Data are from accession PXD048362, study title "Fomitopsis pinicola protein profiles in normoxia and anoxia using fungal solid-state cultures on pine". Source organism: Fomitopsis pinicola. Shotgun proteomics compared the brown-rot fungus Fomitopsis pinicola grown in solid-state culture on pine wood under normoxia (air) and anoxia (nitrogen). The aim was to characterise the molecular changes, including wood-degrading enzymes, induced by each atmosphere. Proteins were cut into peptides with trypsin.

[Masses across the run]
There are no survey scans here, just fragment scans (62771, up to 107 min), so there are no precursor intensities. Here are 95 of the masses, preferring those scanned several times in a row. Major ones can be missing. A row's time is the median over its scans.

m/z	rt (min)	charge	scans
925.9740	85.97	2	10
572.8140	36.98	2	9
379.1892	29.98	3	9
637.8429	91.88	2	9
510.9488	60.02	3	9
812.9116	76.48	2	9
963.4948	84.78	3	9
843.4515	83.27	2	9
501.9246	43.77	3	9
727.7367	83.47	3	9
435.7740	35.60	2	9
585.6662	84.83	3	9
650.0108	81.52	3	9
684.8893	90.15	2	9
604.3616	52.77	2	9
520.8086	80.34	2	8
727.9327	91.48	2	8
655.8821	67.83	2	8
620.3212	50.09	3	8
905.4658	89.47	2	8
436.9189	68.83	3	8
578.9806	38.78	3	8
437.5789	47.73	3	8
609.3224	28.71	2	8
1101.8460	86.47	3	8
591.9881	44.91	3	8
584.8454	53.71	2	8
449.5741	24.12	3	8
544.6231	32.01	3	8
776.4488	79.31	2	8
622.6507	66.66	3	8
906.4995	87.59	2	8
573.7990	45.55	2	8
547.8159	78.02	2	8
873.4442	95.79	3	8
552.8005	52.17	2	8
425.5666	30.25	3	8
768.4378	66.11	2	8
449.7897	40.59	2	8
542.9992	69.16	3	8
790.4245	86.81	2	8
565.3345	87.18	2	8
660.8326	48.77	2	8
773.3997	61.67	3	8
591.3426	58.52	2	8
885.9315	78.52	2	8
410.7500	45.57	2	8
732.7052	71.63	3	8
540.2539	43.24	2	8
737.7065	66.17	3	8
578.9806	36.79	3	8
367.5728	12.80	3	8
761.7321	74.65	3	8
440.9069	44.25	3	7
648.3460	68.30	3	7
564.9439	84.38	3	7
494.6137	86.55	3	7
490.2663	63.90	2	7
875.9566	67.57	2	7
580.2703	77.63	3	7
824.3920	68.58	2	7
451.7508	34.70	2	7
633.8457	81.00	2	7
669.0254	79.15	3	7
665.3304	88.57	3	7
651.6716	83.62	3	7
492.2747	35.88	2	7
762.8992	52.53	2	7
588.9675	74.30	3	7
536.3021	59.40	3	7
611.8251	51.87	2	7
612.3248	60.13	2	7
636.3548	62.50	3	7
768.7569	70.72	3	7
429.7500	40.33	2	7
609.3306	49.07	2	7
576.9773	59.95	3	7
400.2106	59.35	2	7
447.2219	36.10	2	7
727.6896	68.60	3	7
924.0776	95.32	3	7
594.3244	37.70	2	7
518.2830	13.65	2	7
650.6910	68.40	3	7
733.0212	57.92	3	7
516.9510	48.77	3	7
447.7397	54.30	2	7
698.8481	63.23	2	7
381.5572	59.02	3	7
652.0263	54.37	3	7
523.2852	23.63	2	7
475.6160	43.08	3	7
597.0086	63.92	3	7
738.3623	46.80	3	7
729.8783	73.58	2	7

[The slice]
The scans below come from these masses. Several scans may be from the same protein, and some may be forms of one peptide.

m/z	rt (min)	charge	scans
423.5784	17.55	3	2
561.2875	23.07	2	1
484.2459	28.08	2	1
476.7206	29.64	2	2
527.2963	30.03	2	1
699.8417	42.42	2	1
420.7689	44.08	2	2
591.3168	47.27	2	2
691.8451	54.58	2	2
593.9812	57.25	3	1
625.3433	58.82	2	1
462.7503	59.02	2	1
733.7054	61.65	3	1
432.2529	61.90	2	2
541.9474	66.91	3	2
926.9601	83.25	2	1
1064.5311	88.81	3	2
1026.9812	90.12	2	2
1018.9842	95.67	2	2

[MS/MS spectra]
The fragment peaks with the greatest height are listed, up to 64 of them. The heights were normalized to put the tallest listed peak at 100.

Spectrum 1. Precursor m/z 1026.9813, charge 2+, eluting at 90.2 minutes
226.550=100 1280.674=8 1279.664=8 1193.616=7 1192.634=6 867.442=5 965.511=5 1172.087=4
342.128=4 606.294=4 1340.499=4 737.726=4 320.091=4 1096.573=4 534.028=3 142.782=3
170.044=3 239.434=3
Peptide candidates:
1) M[+15.9949]GDPEDLSGAVVFLASDASR | 90%
Assignments:
226.550=100[?] 1280.674=8[y13+ isotope] 1279.664=8[y13+] 1193.616=7[?] 1192.634=6[y12+] 867.442=5[y17++] 965.511=5[y9+] 1172.087=4[?]
342.128=4[?] 606.294=4[y6+] 1340.499=4[?] 737.726=4[?] 320.091=4[b3+] 1096.573=4[?] 534.028=3[?] 142.782=3[?]
170.044=3[?] 239.434=3[?]

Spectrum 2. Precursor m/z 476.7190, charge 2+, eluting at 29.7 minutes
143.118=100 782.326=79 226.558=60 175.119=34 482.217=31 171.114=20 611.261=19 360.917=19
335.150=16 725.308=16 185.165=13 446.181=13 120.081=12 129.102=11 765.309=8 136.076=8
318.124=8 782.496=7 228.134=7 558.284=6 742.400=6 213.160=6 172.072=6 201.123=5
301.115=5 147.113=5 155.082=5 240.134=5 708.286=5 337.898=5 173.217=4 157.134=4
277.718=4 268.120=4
Peptide candidates:
1) GLGNEFC[+57.0215]R | 99%
Assignments:
143.118=100[a2+] 782.326=79[y6+] 226.558=60[?] 175.119=34[y1+] 482.217=31[y3+] 171.114=20[b2+] 611.261=19[y4+] 360.917=19[?]
335.150=16[y2+] 725.308=16[y5+] 185.165=13[?] 446.181=13[?] 120.081=12[imm. F] 129.102=11[?] 765.309=8[?] 136.076=8[?]
318.124=8[y2-NH3+] 782.496=7[?] 228.134=7[b3+] 558.284=6[?] 742.400=6[?] 213.160=6[?] 172.072=6[int(GN)] 201.123=5[?]
301.115=5[int(GNE)] 147.113=5[?] 155.082=5[?] 240.134=5[?] 708.286=5[y5-NH3+] 337.898=5[?] 173.217=4[?] 157.134=4[?]
277.718=4[?] 268.120=4[?]

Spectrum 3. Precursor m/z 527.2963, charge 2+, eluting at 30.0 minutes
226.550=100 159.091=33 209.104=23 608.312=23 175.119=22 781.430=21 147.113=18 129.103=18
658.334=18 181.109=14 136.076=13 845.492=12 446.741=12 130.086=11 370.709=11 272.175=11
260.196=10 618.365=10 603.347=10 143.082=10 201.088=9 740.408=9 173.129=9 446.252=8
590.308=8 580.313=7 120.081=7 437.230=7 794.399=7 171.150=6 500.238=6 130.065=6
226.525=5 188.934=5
Peptide candidates:
1) HAGGATIWLK | 90%
Assignments:
226.550=100[?] 159.091=33[imm. W] 209.104=23[b2+] 608.312=23[b7+] 175.119=22[?] 781.430=21[?] 147.113=18[y1+] 129.103=18[y1-H2O+]
658.334=18[?] 181.109=14[a2+] 136.076=13[?] 845.492=12[y8+] 446.741=12[?] 130.086=11[y1-NH3+] 370.709=11[?] 272.175=11[?]
260.196=10[y2+] 618.365=10[?] 603.347=10[?] 143.082=10[?] 201.088=9[?] 740.408=9[?] 173.129=9[?] 446.252=8[?]
590.308=8[b7-H2O+] 580.313=7[?] 120.081=7[?] 437.230=7[?] 794.399=7[b8+] 171.150=6[?] 500.238=6[?] 130.065=6[?]
226.525=5[?] 188.934=5[?]

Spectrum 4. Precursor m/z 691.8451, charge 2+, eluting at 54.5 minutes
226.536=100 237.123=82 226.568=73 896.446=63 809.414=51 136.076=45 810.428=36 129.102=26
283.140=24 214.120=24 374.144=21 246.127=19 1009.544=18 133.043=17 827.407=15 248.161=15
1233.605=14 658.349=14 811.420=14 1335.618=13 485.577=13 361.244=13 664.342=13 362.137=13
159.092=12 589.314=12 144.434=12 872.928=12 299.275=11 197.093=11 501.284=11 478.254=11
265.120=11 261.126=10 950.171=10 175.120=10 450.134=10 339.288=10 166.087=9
Peptide candidates:
1) VNC[+57.0215]LSPGYMLTK | 99%
Assignments:
226.536=100[?] 237.123=82[?] 226.568=73[?] 896.446=63[y8+] 809.414=51[y7+] 136.076=45[imm. Y] 810.428=36[?] 129.102=26[y1-H2O+]
283.140=24[?] 214.120=24[b2+] 374.144=21[b3+] 246.127=19[?] 1009.544=18[y9+] 133.043=17[imm. C(cam)] 827.407=15[?] 248.161=15[y2+]
1233.605=14[?] 658.349=14[?] 811.420=14[?] 1335.618=13[?] 485.577=13[?] 361.244=13[y3+] 664.342=13[?] 362.137=13[?]
159.092=12[?] 589.314=12[?] 144.434=12[?] 872.928=12[?] 299.275=11[?] 197.093=11[b2-NH3+] 501.284=11[?] 478.254=11[?]
265.120=11[?] 261.126=10[?] 950.171=10[?] 175.120=10[?] 450.134=10[?] 339.288=10[?] 166.087=9[?]

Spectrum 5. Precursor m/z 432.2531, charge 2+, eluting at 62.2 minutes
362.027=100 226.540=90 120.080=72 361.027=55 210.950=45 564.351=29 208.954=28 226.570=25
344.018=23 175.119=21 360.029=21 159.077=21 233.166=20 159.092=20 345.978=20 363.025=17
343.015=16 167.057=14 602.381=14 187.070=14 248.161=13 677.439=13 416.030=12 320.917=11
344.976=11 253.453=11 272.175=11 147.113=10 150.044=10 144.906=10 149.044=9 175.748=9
Peptide candidates:
1) DALLYLR | 85%
Assignments:
362.027=100[?] 226.540=90[?] 120.080=72[?] 361.027=55[?] 210.950=45[?] 564.351=29[y4+] 208.954=28[?] 226.570=25[?]
344.018=23[?] 175.119=21[y1+] 360.029=21[?] 159.077=21[a2+] 233.166=20[?] 159.092=20[?] 345.978=20[?] 363.025=17[?]
343.015=16[?] 167.057=14[?] 602.381=14[?] 187.070=14[b2+] 248.161=13[?] 677.439=13[y5+] 416.030=12[?] 320.917=11[?]
344.976=11[?] 253.453=11[?] 272.175=11[?] 147.113=10[?] 150.044=10[?] 144.906=10[?] 149.044=9[?] 175.748=9[?]

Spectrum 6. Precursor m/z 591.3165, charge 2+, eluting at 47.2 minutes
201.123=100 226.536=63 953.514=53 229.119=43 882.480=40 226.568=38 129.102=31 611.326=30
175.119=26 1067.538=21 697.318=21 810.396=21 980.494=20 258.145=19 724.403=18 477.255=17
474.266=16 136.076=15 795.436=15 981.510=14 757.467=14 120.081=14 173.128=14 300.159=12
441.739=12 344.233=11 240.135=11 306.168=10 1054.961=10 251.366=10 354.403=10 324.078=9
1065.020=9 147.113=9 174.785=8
Peptide candidates:
1) DIASALHVAER | 99%
Assignments:
201.123=100[a2+] 226.536=63[?] 953.514=53[y9+] 229.119=43[b2+] 882.480=40[y8+] 226.568=38[?] 129.102=31[?] 611.326=30[y5+]
175.119=26[y1+] 1067.538=21[?] 697.318=21[?] 810.396=21[?] 980.494=20[?] 258.145=19[?] 724.403=18[y6+] 477.255=17[y9++]
474.266=16[y4+] 136.076=15[?] 795.436=15[y7+] 981.510=14[?] 757.467=14[?] 120.081=14[?] 173.128=14[?] 300.159=12[b3+]
441.739=12[y8++] 344.233=11[?] 240.135=11[?] 306.168=10[y5++] 1054.961=10[?] 251.366=10[?] 354.403=10[?] 324.078=9[?]
1065.020=9[?] 147.113=9[?] 174.785=8[?]
Likely also present: ISGLIYEETR, charge 2, m/z 590.81; its peaks: b3+ 258.145, y5+ 697.318, y6+ 810.396, y9+ 1067.538

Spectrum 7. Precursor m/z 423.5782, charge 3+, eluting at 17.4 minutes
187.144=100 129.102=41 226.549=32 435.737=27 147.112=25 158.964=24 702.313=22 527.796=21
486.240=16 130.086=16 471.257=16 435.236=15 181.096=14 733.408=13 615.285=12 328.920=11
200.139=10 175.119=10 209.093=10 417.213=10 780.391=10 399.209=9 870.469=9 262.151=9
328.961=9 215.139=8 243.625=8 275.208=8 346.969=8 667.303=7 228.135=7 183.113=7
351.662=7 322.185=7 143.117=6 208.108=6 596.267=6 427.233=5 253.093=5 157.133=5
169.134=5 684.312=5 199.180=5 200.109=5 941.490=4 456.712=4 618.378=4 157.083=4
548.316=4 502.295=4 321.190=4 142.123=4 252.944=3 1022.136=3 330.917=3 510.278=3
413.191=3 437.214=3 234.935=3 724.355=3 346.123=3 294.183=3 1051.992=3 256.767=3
Peptide candidates:
1) TILAHDTELKK | 99%
Assignments:
187.144=100[a2+] 129.102=41[y1-H2O+] 226.549=32[?] 435.737=27[y7++] 147.112=25[y1+] 158.964=24[?] 702.313=22[?] 527.796=21[y9++]
486.240=16[?] 130.086=16[y1-NH3+] 471.257=16[y8++] 435.236=15[?] 181.096=14[?] 733.408=13[y6+] 615.285=12[?] 328.920=11[?]
200.139=10[?] 175.119=10[?] 209.093=10[?] 417.213=10[?] 780.391=10[?] 399.209=9[?] 870.469=9[y7+] 262.151=9[?]
328.961=9[?] 215.139=8[b2+] 243.625=8[?] 275.208=8[y2+] 346.969=8[?] 667.303=7[?] 228.135=7[?] 183.113=7[?]
351.662=7[?] 322.185=7[int(LAH)] 143.117=6[?] 208.108=6[?] 596.267=6[?] 427.233=5[y7-NH3++] 253.093=5[?] 157.133=5[?]
169.134=5[?] 684.312=5[?] 199.180=5[?] 200.109=5[?] 941.490=4[y8+] 456.712=4[?] 618.378=4[y5+] 157.083=4[?]
548.316=4[?] 502.295=4[?] 321.190=4[?] 142.123=4[?] 252.944=3[?] 1022.136=3[?] 330.917=3[?] 510.278=3[?]
413.191=3[?] 437.214=3[int(LAHD)] 234.935=3[?] 724.355=3[?] 346.123=3[int(DTE)] 294.183=3[?] 1051.992=3[?] 256.767=3[?]
Likely also present: QPLNISESHSR, charge 3, m/z 423.22; its peaks: y1+ 175.119, y2+ 262.151, y3+ 399.209, y4+ 486.240, y5+ 615.285, y6+ 702.313

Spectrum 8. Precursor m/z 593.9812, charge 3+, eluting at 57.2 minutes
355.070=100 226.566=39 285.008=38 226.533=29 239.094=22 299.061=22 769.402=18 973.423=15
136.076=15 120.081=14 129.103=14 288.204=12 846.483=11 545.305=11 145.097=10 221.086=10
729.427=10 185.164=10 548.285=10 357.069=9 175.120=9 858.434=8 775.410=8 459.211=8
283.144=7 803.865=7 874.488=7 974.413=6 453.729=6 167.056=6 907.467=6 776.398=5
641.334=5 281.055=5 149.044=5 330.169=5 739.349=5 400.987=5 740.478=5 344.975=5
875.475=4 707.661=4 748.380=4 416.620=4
Peptide candidates:
1) RLYDINVHGAFFTAR | 90%
Assignments:
355.070=100[?] 226.566=39[?] 285.008=38[?] 226.533=29[?] 239.094=22[?] 299.061=22[?] 769.402=18[y7+] 973.423=15[?]
136.076=15[imm. Y] 120.081=14[imm. F] 129.103=14[?] 288.204=12[?] 846.483=11[a7+] 545.305=11[?] 145.097=10[?] 221.086=10[?]
729.427=10[?] 185.164=10[?] 548.285=10[b4+] 357.069=9[?] 175.120=9[y1+] 858.434=8[?] 775.410=8[b6+] 459.211=8[?]
283.144=7[?] 803.865=7[?] 874.488=7[b7+] 974.413=6[?] 453.729=6[y8++] 167.056=6[?] 907.467=6[?] 776.398=5[?]
641.334=5[y5+] 281.055=5[?] 149.044=5[?] 330.169=5[?] 739.349=5[?] 400.987=5[?] 740.478=5[?] 344.975=5[?]
875.475=4[?] 707.661=4[?] 748.380=4[?] 416.620=4[?]

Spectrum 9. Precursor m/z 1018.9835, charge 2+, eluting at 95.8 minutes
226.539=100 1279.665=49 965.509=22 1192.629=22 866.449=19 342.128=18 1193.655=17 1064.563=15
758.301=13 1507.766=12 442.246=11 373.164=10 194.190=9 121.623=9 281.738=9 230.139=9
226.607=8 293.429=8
Compared with scan 1, the neutral mass is about 16.00 Da lighter. The peaks in common include scan 1's y9+, y12+ and y13+.
Peptide candidates:
1) MGDPEDLSGAVVFLASDASR | 90%
Assignments:
226.539=100[?] 1279.665=49[y13+] 965.509=22[y9+] 1192.629=22[y12+] 866.449=19[y8+] 342.128=18[int(DPE)] 1193.655=17[?] 1064.563=15[y10+]
758.301=13[b7+] 1507.766=12[y15+] 442.246=11[?] 373.164=10[?] 194.190=9[?] 121.623=9[?] 281.738=9[?] 230.139=9[?]
226.607=8[?] 293.429=8[?]

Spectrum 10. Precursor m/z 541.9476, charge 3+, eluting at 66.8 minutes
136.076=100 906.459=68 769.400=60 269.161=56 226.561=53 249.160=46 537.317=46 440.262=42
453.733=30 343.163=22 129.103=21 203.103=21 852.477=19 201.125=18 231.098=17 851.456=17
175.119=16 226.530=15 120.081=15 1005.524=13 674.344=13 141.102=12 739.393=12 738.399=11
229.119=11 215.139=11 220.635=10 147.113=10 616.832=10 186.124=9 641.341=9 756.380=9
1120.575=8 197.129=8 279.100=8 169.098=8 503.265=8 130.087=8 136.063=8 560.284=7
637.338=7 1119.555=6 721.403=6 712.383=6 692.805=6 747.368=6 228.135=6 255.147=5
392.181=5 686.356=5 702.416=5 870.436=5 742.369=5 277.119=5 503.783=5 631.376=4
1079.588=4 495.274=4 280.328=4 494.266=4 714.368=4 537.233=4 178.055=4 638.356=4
Relative to scan 8, the neutral mass is about 156.10 Da lighter. Recurring here: that scan's y1+, y5+, y7+ and y8++. Moved by the same mass: that scan's b4+ to 392.181 (b3+ here).
Peptide candidates:
1) LYDINVHGAFFTAR | 99%
Assignments:
136.076=100[imm. Y] 906.459=68[y8+] 769.400=60[y7+] 269.161=56[?] 226.561=53[?] 249.160=46[a2+] 537.317=46[?] 440.262=42[?]
453.733=30[y8++] 343.163=22[int(DIN)] 129.103=21[?] 203.103=21[?] 852.477=19[?] 201.125=18[int(DI-CO)] 231.098=17[?] 851.456=17[?]
175.119=16[y1+] 226.530=15[?] 120.081=15[imm. F] 1005.524=13[y9+] 674.344=13[y12++] 141.102=12[?] 739.393=12[?] 738.399=11[?]
229.119=11[int(DI)] 215.139=11[?] 220.635=10[?] 147.113=10[?] 616.832=10[y11++] 186.124=9[?] 641.341=9[y5+] 756.380=9[?]
1120.575=8[?] 197.129=8[?] 279.100=8[int(YD)] 169.098=8[?] 503.265=8[y9++] 130.087=8[?] 136.063=8[?] 560.284=7[y10++]
637.338=7[?] 1119.555=6[y10+] 721.403=6[?] 712.383=6[y6+] 692.805=6[?] 747.368=6[y13-NH3++] 228.135=6[int(IN)] 255.147=5[?]
392.181=5[b3+] 686.356=5[?] 702.416=5[?] 870.436=5[?] 742.369=5[?] 277.119=5[?] 503.783=5[?] 631.376=4[?]
1079.588=4[?] 495.274=4[?] 280.328=4[?] 494.266=4[y4+] 714.368=4[?] 537.233=4[?] 178.055=4[?] 638.356=4[?]

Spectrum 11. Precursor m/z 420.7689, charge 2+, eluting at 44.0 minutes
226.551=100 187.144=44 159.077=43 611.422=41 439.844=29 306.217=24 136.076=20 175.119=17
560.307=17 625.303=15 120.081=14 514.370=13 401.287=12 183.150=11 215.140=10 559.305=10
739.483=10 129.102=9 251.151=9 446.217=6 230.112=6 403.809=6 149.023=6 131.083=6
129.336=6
Peptide candidates:
1) TGAPILLR | 50%
2) TGAPLLLR | 50%
These differ only by I and L, which have the same mass.
Assignments (first sequence):
226.551=100[?] 187.144=44[?] 159.077=43[b2+] 611.422=41[y5+] 439.844=29[?] 306.217=24[y5++] 136.076=20[?] 175.119=17[y1+]
560.307=17[?] 625.303=15[?] 120.081=14[?] 514.370=13[y4+] 401.287=12[y3+] 183.150=11[?] 215.140=10[?] 559.305=10[?]
739.483=10[y7+] 129.102=9[?] 251.151=9[?] 446.217=6[?] 230.112=6[b3+] 403.809=6[?] 149.023=6[?] 131.083=6[a2+]
129.336=6[?]

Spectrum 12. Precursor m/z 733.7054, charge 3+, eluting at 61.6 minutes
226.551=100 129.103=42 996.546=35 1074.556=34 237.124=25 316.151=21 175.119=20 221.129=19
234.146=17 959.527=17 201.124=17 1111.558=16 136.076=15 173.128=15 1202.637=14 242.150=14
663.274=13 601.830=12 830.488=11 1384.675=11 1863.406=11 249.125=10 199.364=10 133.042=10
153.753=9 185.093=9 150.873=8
Peptide candidates:
1) ISDVSAIEC[+57.0215]LDPQTHSVISK | 90%
Assignments:
226.551=100[?] 129.103=42[y1-H2O+] 996.546=35[y9+] 1074.556=34[?] 237.124=25[?] 316.151=21[b3+] 175.119=20[?] 221.129=19[?]
234.146=17[y2+] 959.527=17[?] 201.124=17[b2+] 1111.558=16[y10+] 136.076=15[?] 173.128=15[a2+] 1202.637=14[?] 242.150=14[?]
663.274=13[?] 601.830=12[?] 830.488=11[?] 1384.675=11[y12+] 1863.406=11[?] 249.125=10[?] 199.364=10[?] 133.042=10[imm. C(cam)]
153.753=9[?] 185.093=9[?] 150.873=8[?]

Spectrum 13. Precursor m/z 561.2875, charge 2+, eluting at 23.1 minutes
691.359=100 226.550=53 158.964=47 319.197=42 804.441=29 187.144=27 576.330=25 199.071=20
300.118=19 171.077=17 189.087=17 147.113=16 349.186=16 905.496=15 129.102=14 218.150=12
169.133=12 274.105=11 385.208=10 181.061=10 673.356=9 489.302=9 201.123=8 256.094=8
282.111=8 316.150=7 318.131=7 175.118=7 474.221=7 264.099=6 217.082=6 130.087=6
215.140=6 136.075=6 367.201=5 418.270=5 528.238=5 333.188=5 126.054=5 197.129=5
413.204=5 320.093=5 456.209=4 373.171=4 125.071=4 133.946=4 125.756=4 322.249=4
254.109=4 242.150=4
Peptide candidates:
1) ESTIDSAVTAK | 99%
Assignments:
691.359=100[y7+] 226.550=53[?] 158.964=47[?] 319.197=42[y3+] 804.441=29[y8+] 187.144=27[int(TI-CO)] 576.330=25[y6+] 199.071=20[b2-H2O+]
300.118=19[b3-H2O+] 171.077=17[?] 189.087=17[a2+] 147.113=16[y1+] 349.186=16[?] 905.496=15[y9+] 129.102=14[y1-H2O+] 218.150=12[y2+]
169.133=12[?] 274.105=11[int(DSA)] 385.208=10[?] 181.061=10[?] 673.356=9[y7-H2O+] 489.302=9[y5+] 201.123=8[y2-NH3+] 256.094=8[int(DSA-H2O)]
282.111=8[?] 316.150=7[int(IDS)] 318.131=7[b3+] 175.118=7[?] 474.221=7[?] 264.099=6[?] 217.082=6[b2+] 130.087=6[y1-NH3+]
215.140=6[int(TI)] 136.075=6[?] 367.201=5[?] 418.270=5[y4+] 528.238=5[b5-H2O+] 333.188=5[?] 126.054=5[?] 197.129=5[int(TI-H2O)]
413.204=5[b4-H2O+] 320.093=5[?] 456.209=4[?] 373.171=4[int(DSAV)] 125.071=4[?] 133.946=4[?] 125.756=4[?] 322.249=4[?]
254.109=4[?] 242.150=4[?]

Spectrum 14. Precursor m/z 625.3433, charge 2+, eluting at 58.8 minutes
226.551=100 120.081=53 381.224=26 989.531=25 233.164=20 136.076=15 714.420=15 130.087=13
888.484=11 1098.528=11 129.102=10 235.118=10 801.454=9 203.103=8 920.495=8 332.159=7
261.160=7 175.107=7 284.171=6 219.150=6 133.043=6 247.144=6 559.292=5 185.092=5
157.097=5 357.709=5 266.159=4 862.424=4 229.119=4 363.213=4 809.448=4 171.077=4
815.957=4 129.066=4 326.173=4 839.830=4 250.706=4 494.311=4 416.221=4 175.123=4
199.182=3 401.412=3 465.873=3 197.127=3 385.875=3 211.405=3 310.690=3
Peptide candidates:
1) FLTSSPELLSR | 90%
Assignments:
226.551=100[?] 120.081=53[imm. F] 381.224=26[?] 989.531=25[y9+] 233.164=20[a2+] 136.076=15[?] 714.420=15[y6+] 130.087=13[?]
888.484=11[y8+] 1098.528=11[?] 129.102=10[?] 235.118=10[?] 801.454=9[y7+] 203.103=8[?] 920.495=8[?] 332.159=7[?]
261.160=7[b2+] 175.107=7[?] 284.171=6[?] 219.150=6[?] 133.043=6[?] 247.144=6[?] 559.292=5[?] 185.092=5[?]
157.097=5[?] 357.709=5[y6++] 266.159=4[?] 862.424=4[?] 229.119=4[?] 363.213=4[?] 809.448=4[?] 171.077=4[?]
815.957=4[?] 129.066=4[?] 326.173=4[?] 839.830=4[?] 250.706=4[?] 494.311=4[?] 416.221=4[?] 175.123=4[y1+]
199.182=3[?] 401.412=3[?] 465.873=3[?] 197.127=3[?] 385.875=3[?] 211.405=3[?] 310.690=3[?]

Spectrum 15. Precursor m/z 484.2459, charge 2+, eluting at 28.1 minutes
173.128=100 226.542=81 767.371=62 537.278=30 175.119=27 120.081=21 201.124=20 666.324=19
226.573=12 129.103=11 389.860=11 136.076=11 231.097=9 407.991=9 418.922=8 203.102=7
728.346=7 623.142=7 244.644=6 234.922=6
Peptide candidates:
1) SLTESFQR | 85%
Assignments:
173.128=100[a2+] 226.542=81[?] 767.371=62[y6+] 537.278=30[y4+] 175.119=27[y1+] 120.081=21[imm. F] 201.124=20[b2+] 666.324=19[y5+]
226.573=12[?] 129.103=11[?] 389.860=11[?] 136.076=11[?] 231.097=9[int(TE)] 407.991=9[?] 418.922=8[?] 203.102=7[int(TE-CO)]
728.346=7[?] 623.142=7[?] 244.644=6[?] 234.922=6[?]

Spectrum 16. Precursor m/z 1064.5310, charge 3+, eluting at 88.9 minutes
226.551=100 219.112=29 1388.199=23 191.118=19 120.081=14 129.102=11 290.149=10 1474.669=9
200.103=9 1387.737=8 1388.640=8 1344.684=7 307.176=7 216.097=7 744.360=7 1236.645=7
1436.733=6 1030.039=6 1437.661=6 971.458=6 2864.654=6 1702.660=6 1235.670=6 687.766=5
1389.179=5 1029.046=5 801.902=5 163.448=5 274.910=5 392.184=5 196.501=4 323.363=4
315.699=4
Peptide candidates:
1) AFAQSGC[+57.0215]TQLAILDLKEEEAQEAAEELVK | 60%
Assignments:
226.551=100[?] 219.112=29[b2+] 1388.199=23[?] 191.118=19[a2+] 120.081=14[imm. F] 129.102=11[y1-H2O+] 290.149=10[b3+] 1474.669=9[y13+]
200.103=9[?] 1387.737=8[?] 1388.640=8[?] 1344.684=7[b13-NH3+] 307.176=7[?] 216.097=7[?] 744.360=7[?] 1236.645=7[?]
1436.733=6[?] 1030.039=6[?] 1437.661=6[?] 971.458=6[?] 2864.654=6[?] 1702.660=6[?] 1235.670=6[y22++] 687.766=5[?]
1389.179=5[?] 1029.046=5[y18++] 801.902=5[y14++] 163.448=5[?] 274.910=5[?] 392.184=5[?] 196.501=4[?] 323.363=4[?]
315.699=4[?]

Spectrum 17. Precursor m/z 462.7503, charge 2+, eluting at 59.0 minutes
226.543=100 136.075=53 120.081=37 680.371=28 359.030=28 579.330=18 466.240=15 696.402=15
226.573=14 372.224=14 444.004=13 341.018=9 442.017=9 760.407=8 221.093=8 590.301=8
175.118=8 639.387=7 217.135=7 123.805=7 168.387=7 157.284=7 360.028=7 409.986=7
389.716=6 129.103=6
Peptide candidates:
1) FPTISGFR | 99%
Assignments:
226.543=100[?] 136.075=53[?] 120.081=37[imm. F] 680.371=28[y6+] 359.030=28[?] 579.330=18[y5+] 466.240=15[y4+] 696.402=15[?]
226.573=14[?] 372.224=14[?] 444.004=13[?] 341.018=9[?] 442.017=9[?] 760.407=8[y7-NH3+] 221.093=8[?] 590.301=8[?]
175.118=8[y1+] 639.387=7[?] 217.135=7[a2+] 123.805=7[?] 168.387=7[?] 157.284=7[?] 360.028=7[?] 409.986=7[?]
389.716=6[?] 129.103=6[?]

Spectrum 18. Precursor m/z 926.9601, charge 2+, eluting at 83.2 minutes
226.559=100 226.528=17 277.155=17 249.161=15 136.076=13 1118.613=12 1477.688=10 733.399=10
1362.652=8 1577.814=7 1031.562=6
Peptide candidates:
1) YLVDDESGQLMSQLVR | 90%
Assignments:
226.559=100[?] 226.528=17[?] 277.155=17[b2+] 249.161=15[a2+] 136.076=13[imm. Y] 1118.613=12[y10+] 1477.688=10[y13+] 733.399=10[y6+]
1362.652=8[y12+] 1577.814=7[?] 1031.562=6[y9+]

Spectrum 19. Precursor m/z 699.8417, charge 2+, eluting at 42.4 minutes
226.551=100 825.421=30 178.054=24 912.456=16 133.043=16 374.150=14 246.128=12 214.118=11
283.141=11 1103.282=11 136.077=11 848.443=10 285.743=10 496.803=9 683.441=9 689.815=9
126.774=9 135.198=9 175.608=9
Against scan 4, this peptide measures about 15.99 Da heavier. The peaks in common include that scan's b2+ and b3+. Moved by the same mass: scan 4's y7+ to 825.421, y8+ to 912.456.
Peptide candidates:
1) VNC[+57.0215]LSPGYM[+15.9949]LTK | 90%
Assignments:
226.551=100[?] 825.421=30[y7+] 178.054=24[?] 912.456=16[y8+] 133.043=16[imm. C(cam)] 374.150=14[b3+] 246.128=12[?] 214.118=11[b2+]
283.141=11[?] 1103.282=11[?] 136.077=11[imm. Y] 848.443=10[?] 285.743=10[?] 496.803=9[?] 683.441=9[?] 689.815=9[?]
126.774=9[?] 135.198=9[?] 175.608=9[?]

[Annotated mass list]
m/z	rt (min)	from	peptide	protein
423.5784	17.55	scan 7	TILAHDTELKK	NAD-binding protein (S8FL60)
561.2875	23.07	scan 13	ESTIDSAVTAK	NAD-binding protein (S8FL60)
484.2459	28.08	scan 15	SLTESFQR	EF-hand (A0A165Q533)
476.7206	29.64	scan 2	GLGNEFC[+57.0215]R	NAD-binding protein (S8FL60)
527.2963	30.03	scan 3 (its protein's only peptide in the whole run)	HAGGATIWLK	Tryptophan synthase (A0A165S1L5) (rests on one peptide)
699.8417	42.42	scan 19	VNC[+57.0215]LSPGYM[+15.9949]LTK	NAD-binding protein (S8FL60)
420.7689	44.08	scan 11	TGAPILLR (I or L uncertain)	E3 ubiquitin-protein ligase PEP5 (A0A165QT92)
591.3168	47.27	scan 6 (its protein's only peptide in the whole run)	DIASALHVAER	EXPERA domain-containing protein (S8EI89) (rests on one peptide)
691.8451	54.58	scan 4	VNC[+57.0215]LSPGYMLTK	NAD-binding protein (S8FL60)
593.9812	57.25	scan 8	RLYDINVHGAFFTAR	NAD-binding protein (S8FL60)
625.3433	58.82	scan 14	FLTSSPELLSR	E3 ubiquitin-protein ligase PEP5 (A0A165QT92)
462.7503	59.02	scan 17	FPTISGFR	5'-Nucleotidase C-terminal domain-containing protein (S8ESG0)
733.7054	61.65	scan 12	ISDVSAIEC[+57.0215]LDPQTHSVISK	5'-Nucleotidase C-terminal domain-containing protein (S8ESG0)
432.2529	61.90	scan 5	DALLYLR	E3 ubiquitin-protein ligase PEP5 (A0A165QT92)
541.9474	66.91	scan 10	LYDINVHGAFFTAR	NAD-binding protein (S8FL60)
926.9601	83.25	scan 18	YLVDDESGQLMSQLVR	5'-Nucleotidase C-terminal domain-containing protein (S8ESG0)
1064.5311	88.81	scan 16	AFAQSGC[+57.0215]TQLAILDLKEEEAQEAAEELVK (uncertain)	NAD-binding protein (S8FL60), if the peptide is right
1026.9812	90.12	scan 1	M[+15.9949]GDPEDLSGAVVFLASDASR	NAD-binding protein (S8FL60)
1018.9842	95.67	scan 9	MGDPEDLSGAVVFLASDASR	NAD-binding protein (S8FL60)

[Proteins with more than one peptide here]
- Scans 1, 2, 4, 7, 8, 9, 10, 13 and 19: 7 peptides of NAD-binding protein (FOMPIDRAFT_159509, S8FL60, Fomitopsis schrenkii). These scans cover residues 40-50, 75-82, 178-192, 251-262, 266-276 and 287-306 of its 322 residues. Scan 16 may belong here too.
- Scans 5, 11 and 14: 3 peptides of E3 ubiquitin-protein ligase PEP5 (DAEQUDRAFT_765212, A0A165QT92, Daedalea quercina). These scans cover residues 119-126, 548-554 and 845-855 of its 1036 residues.
- Scans 12, 17 and 18: 3 peptides of 5'-Nucleotidase C-terminal domain-containing protein (FOMPIDRAFT_1044341, S8ESG0, Fomitopsis schrenkii). These scans cover residues 447-454, 548-563 and 578-597 of its 728 residues.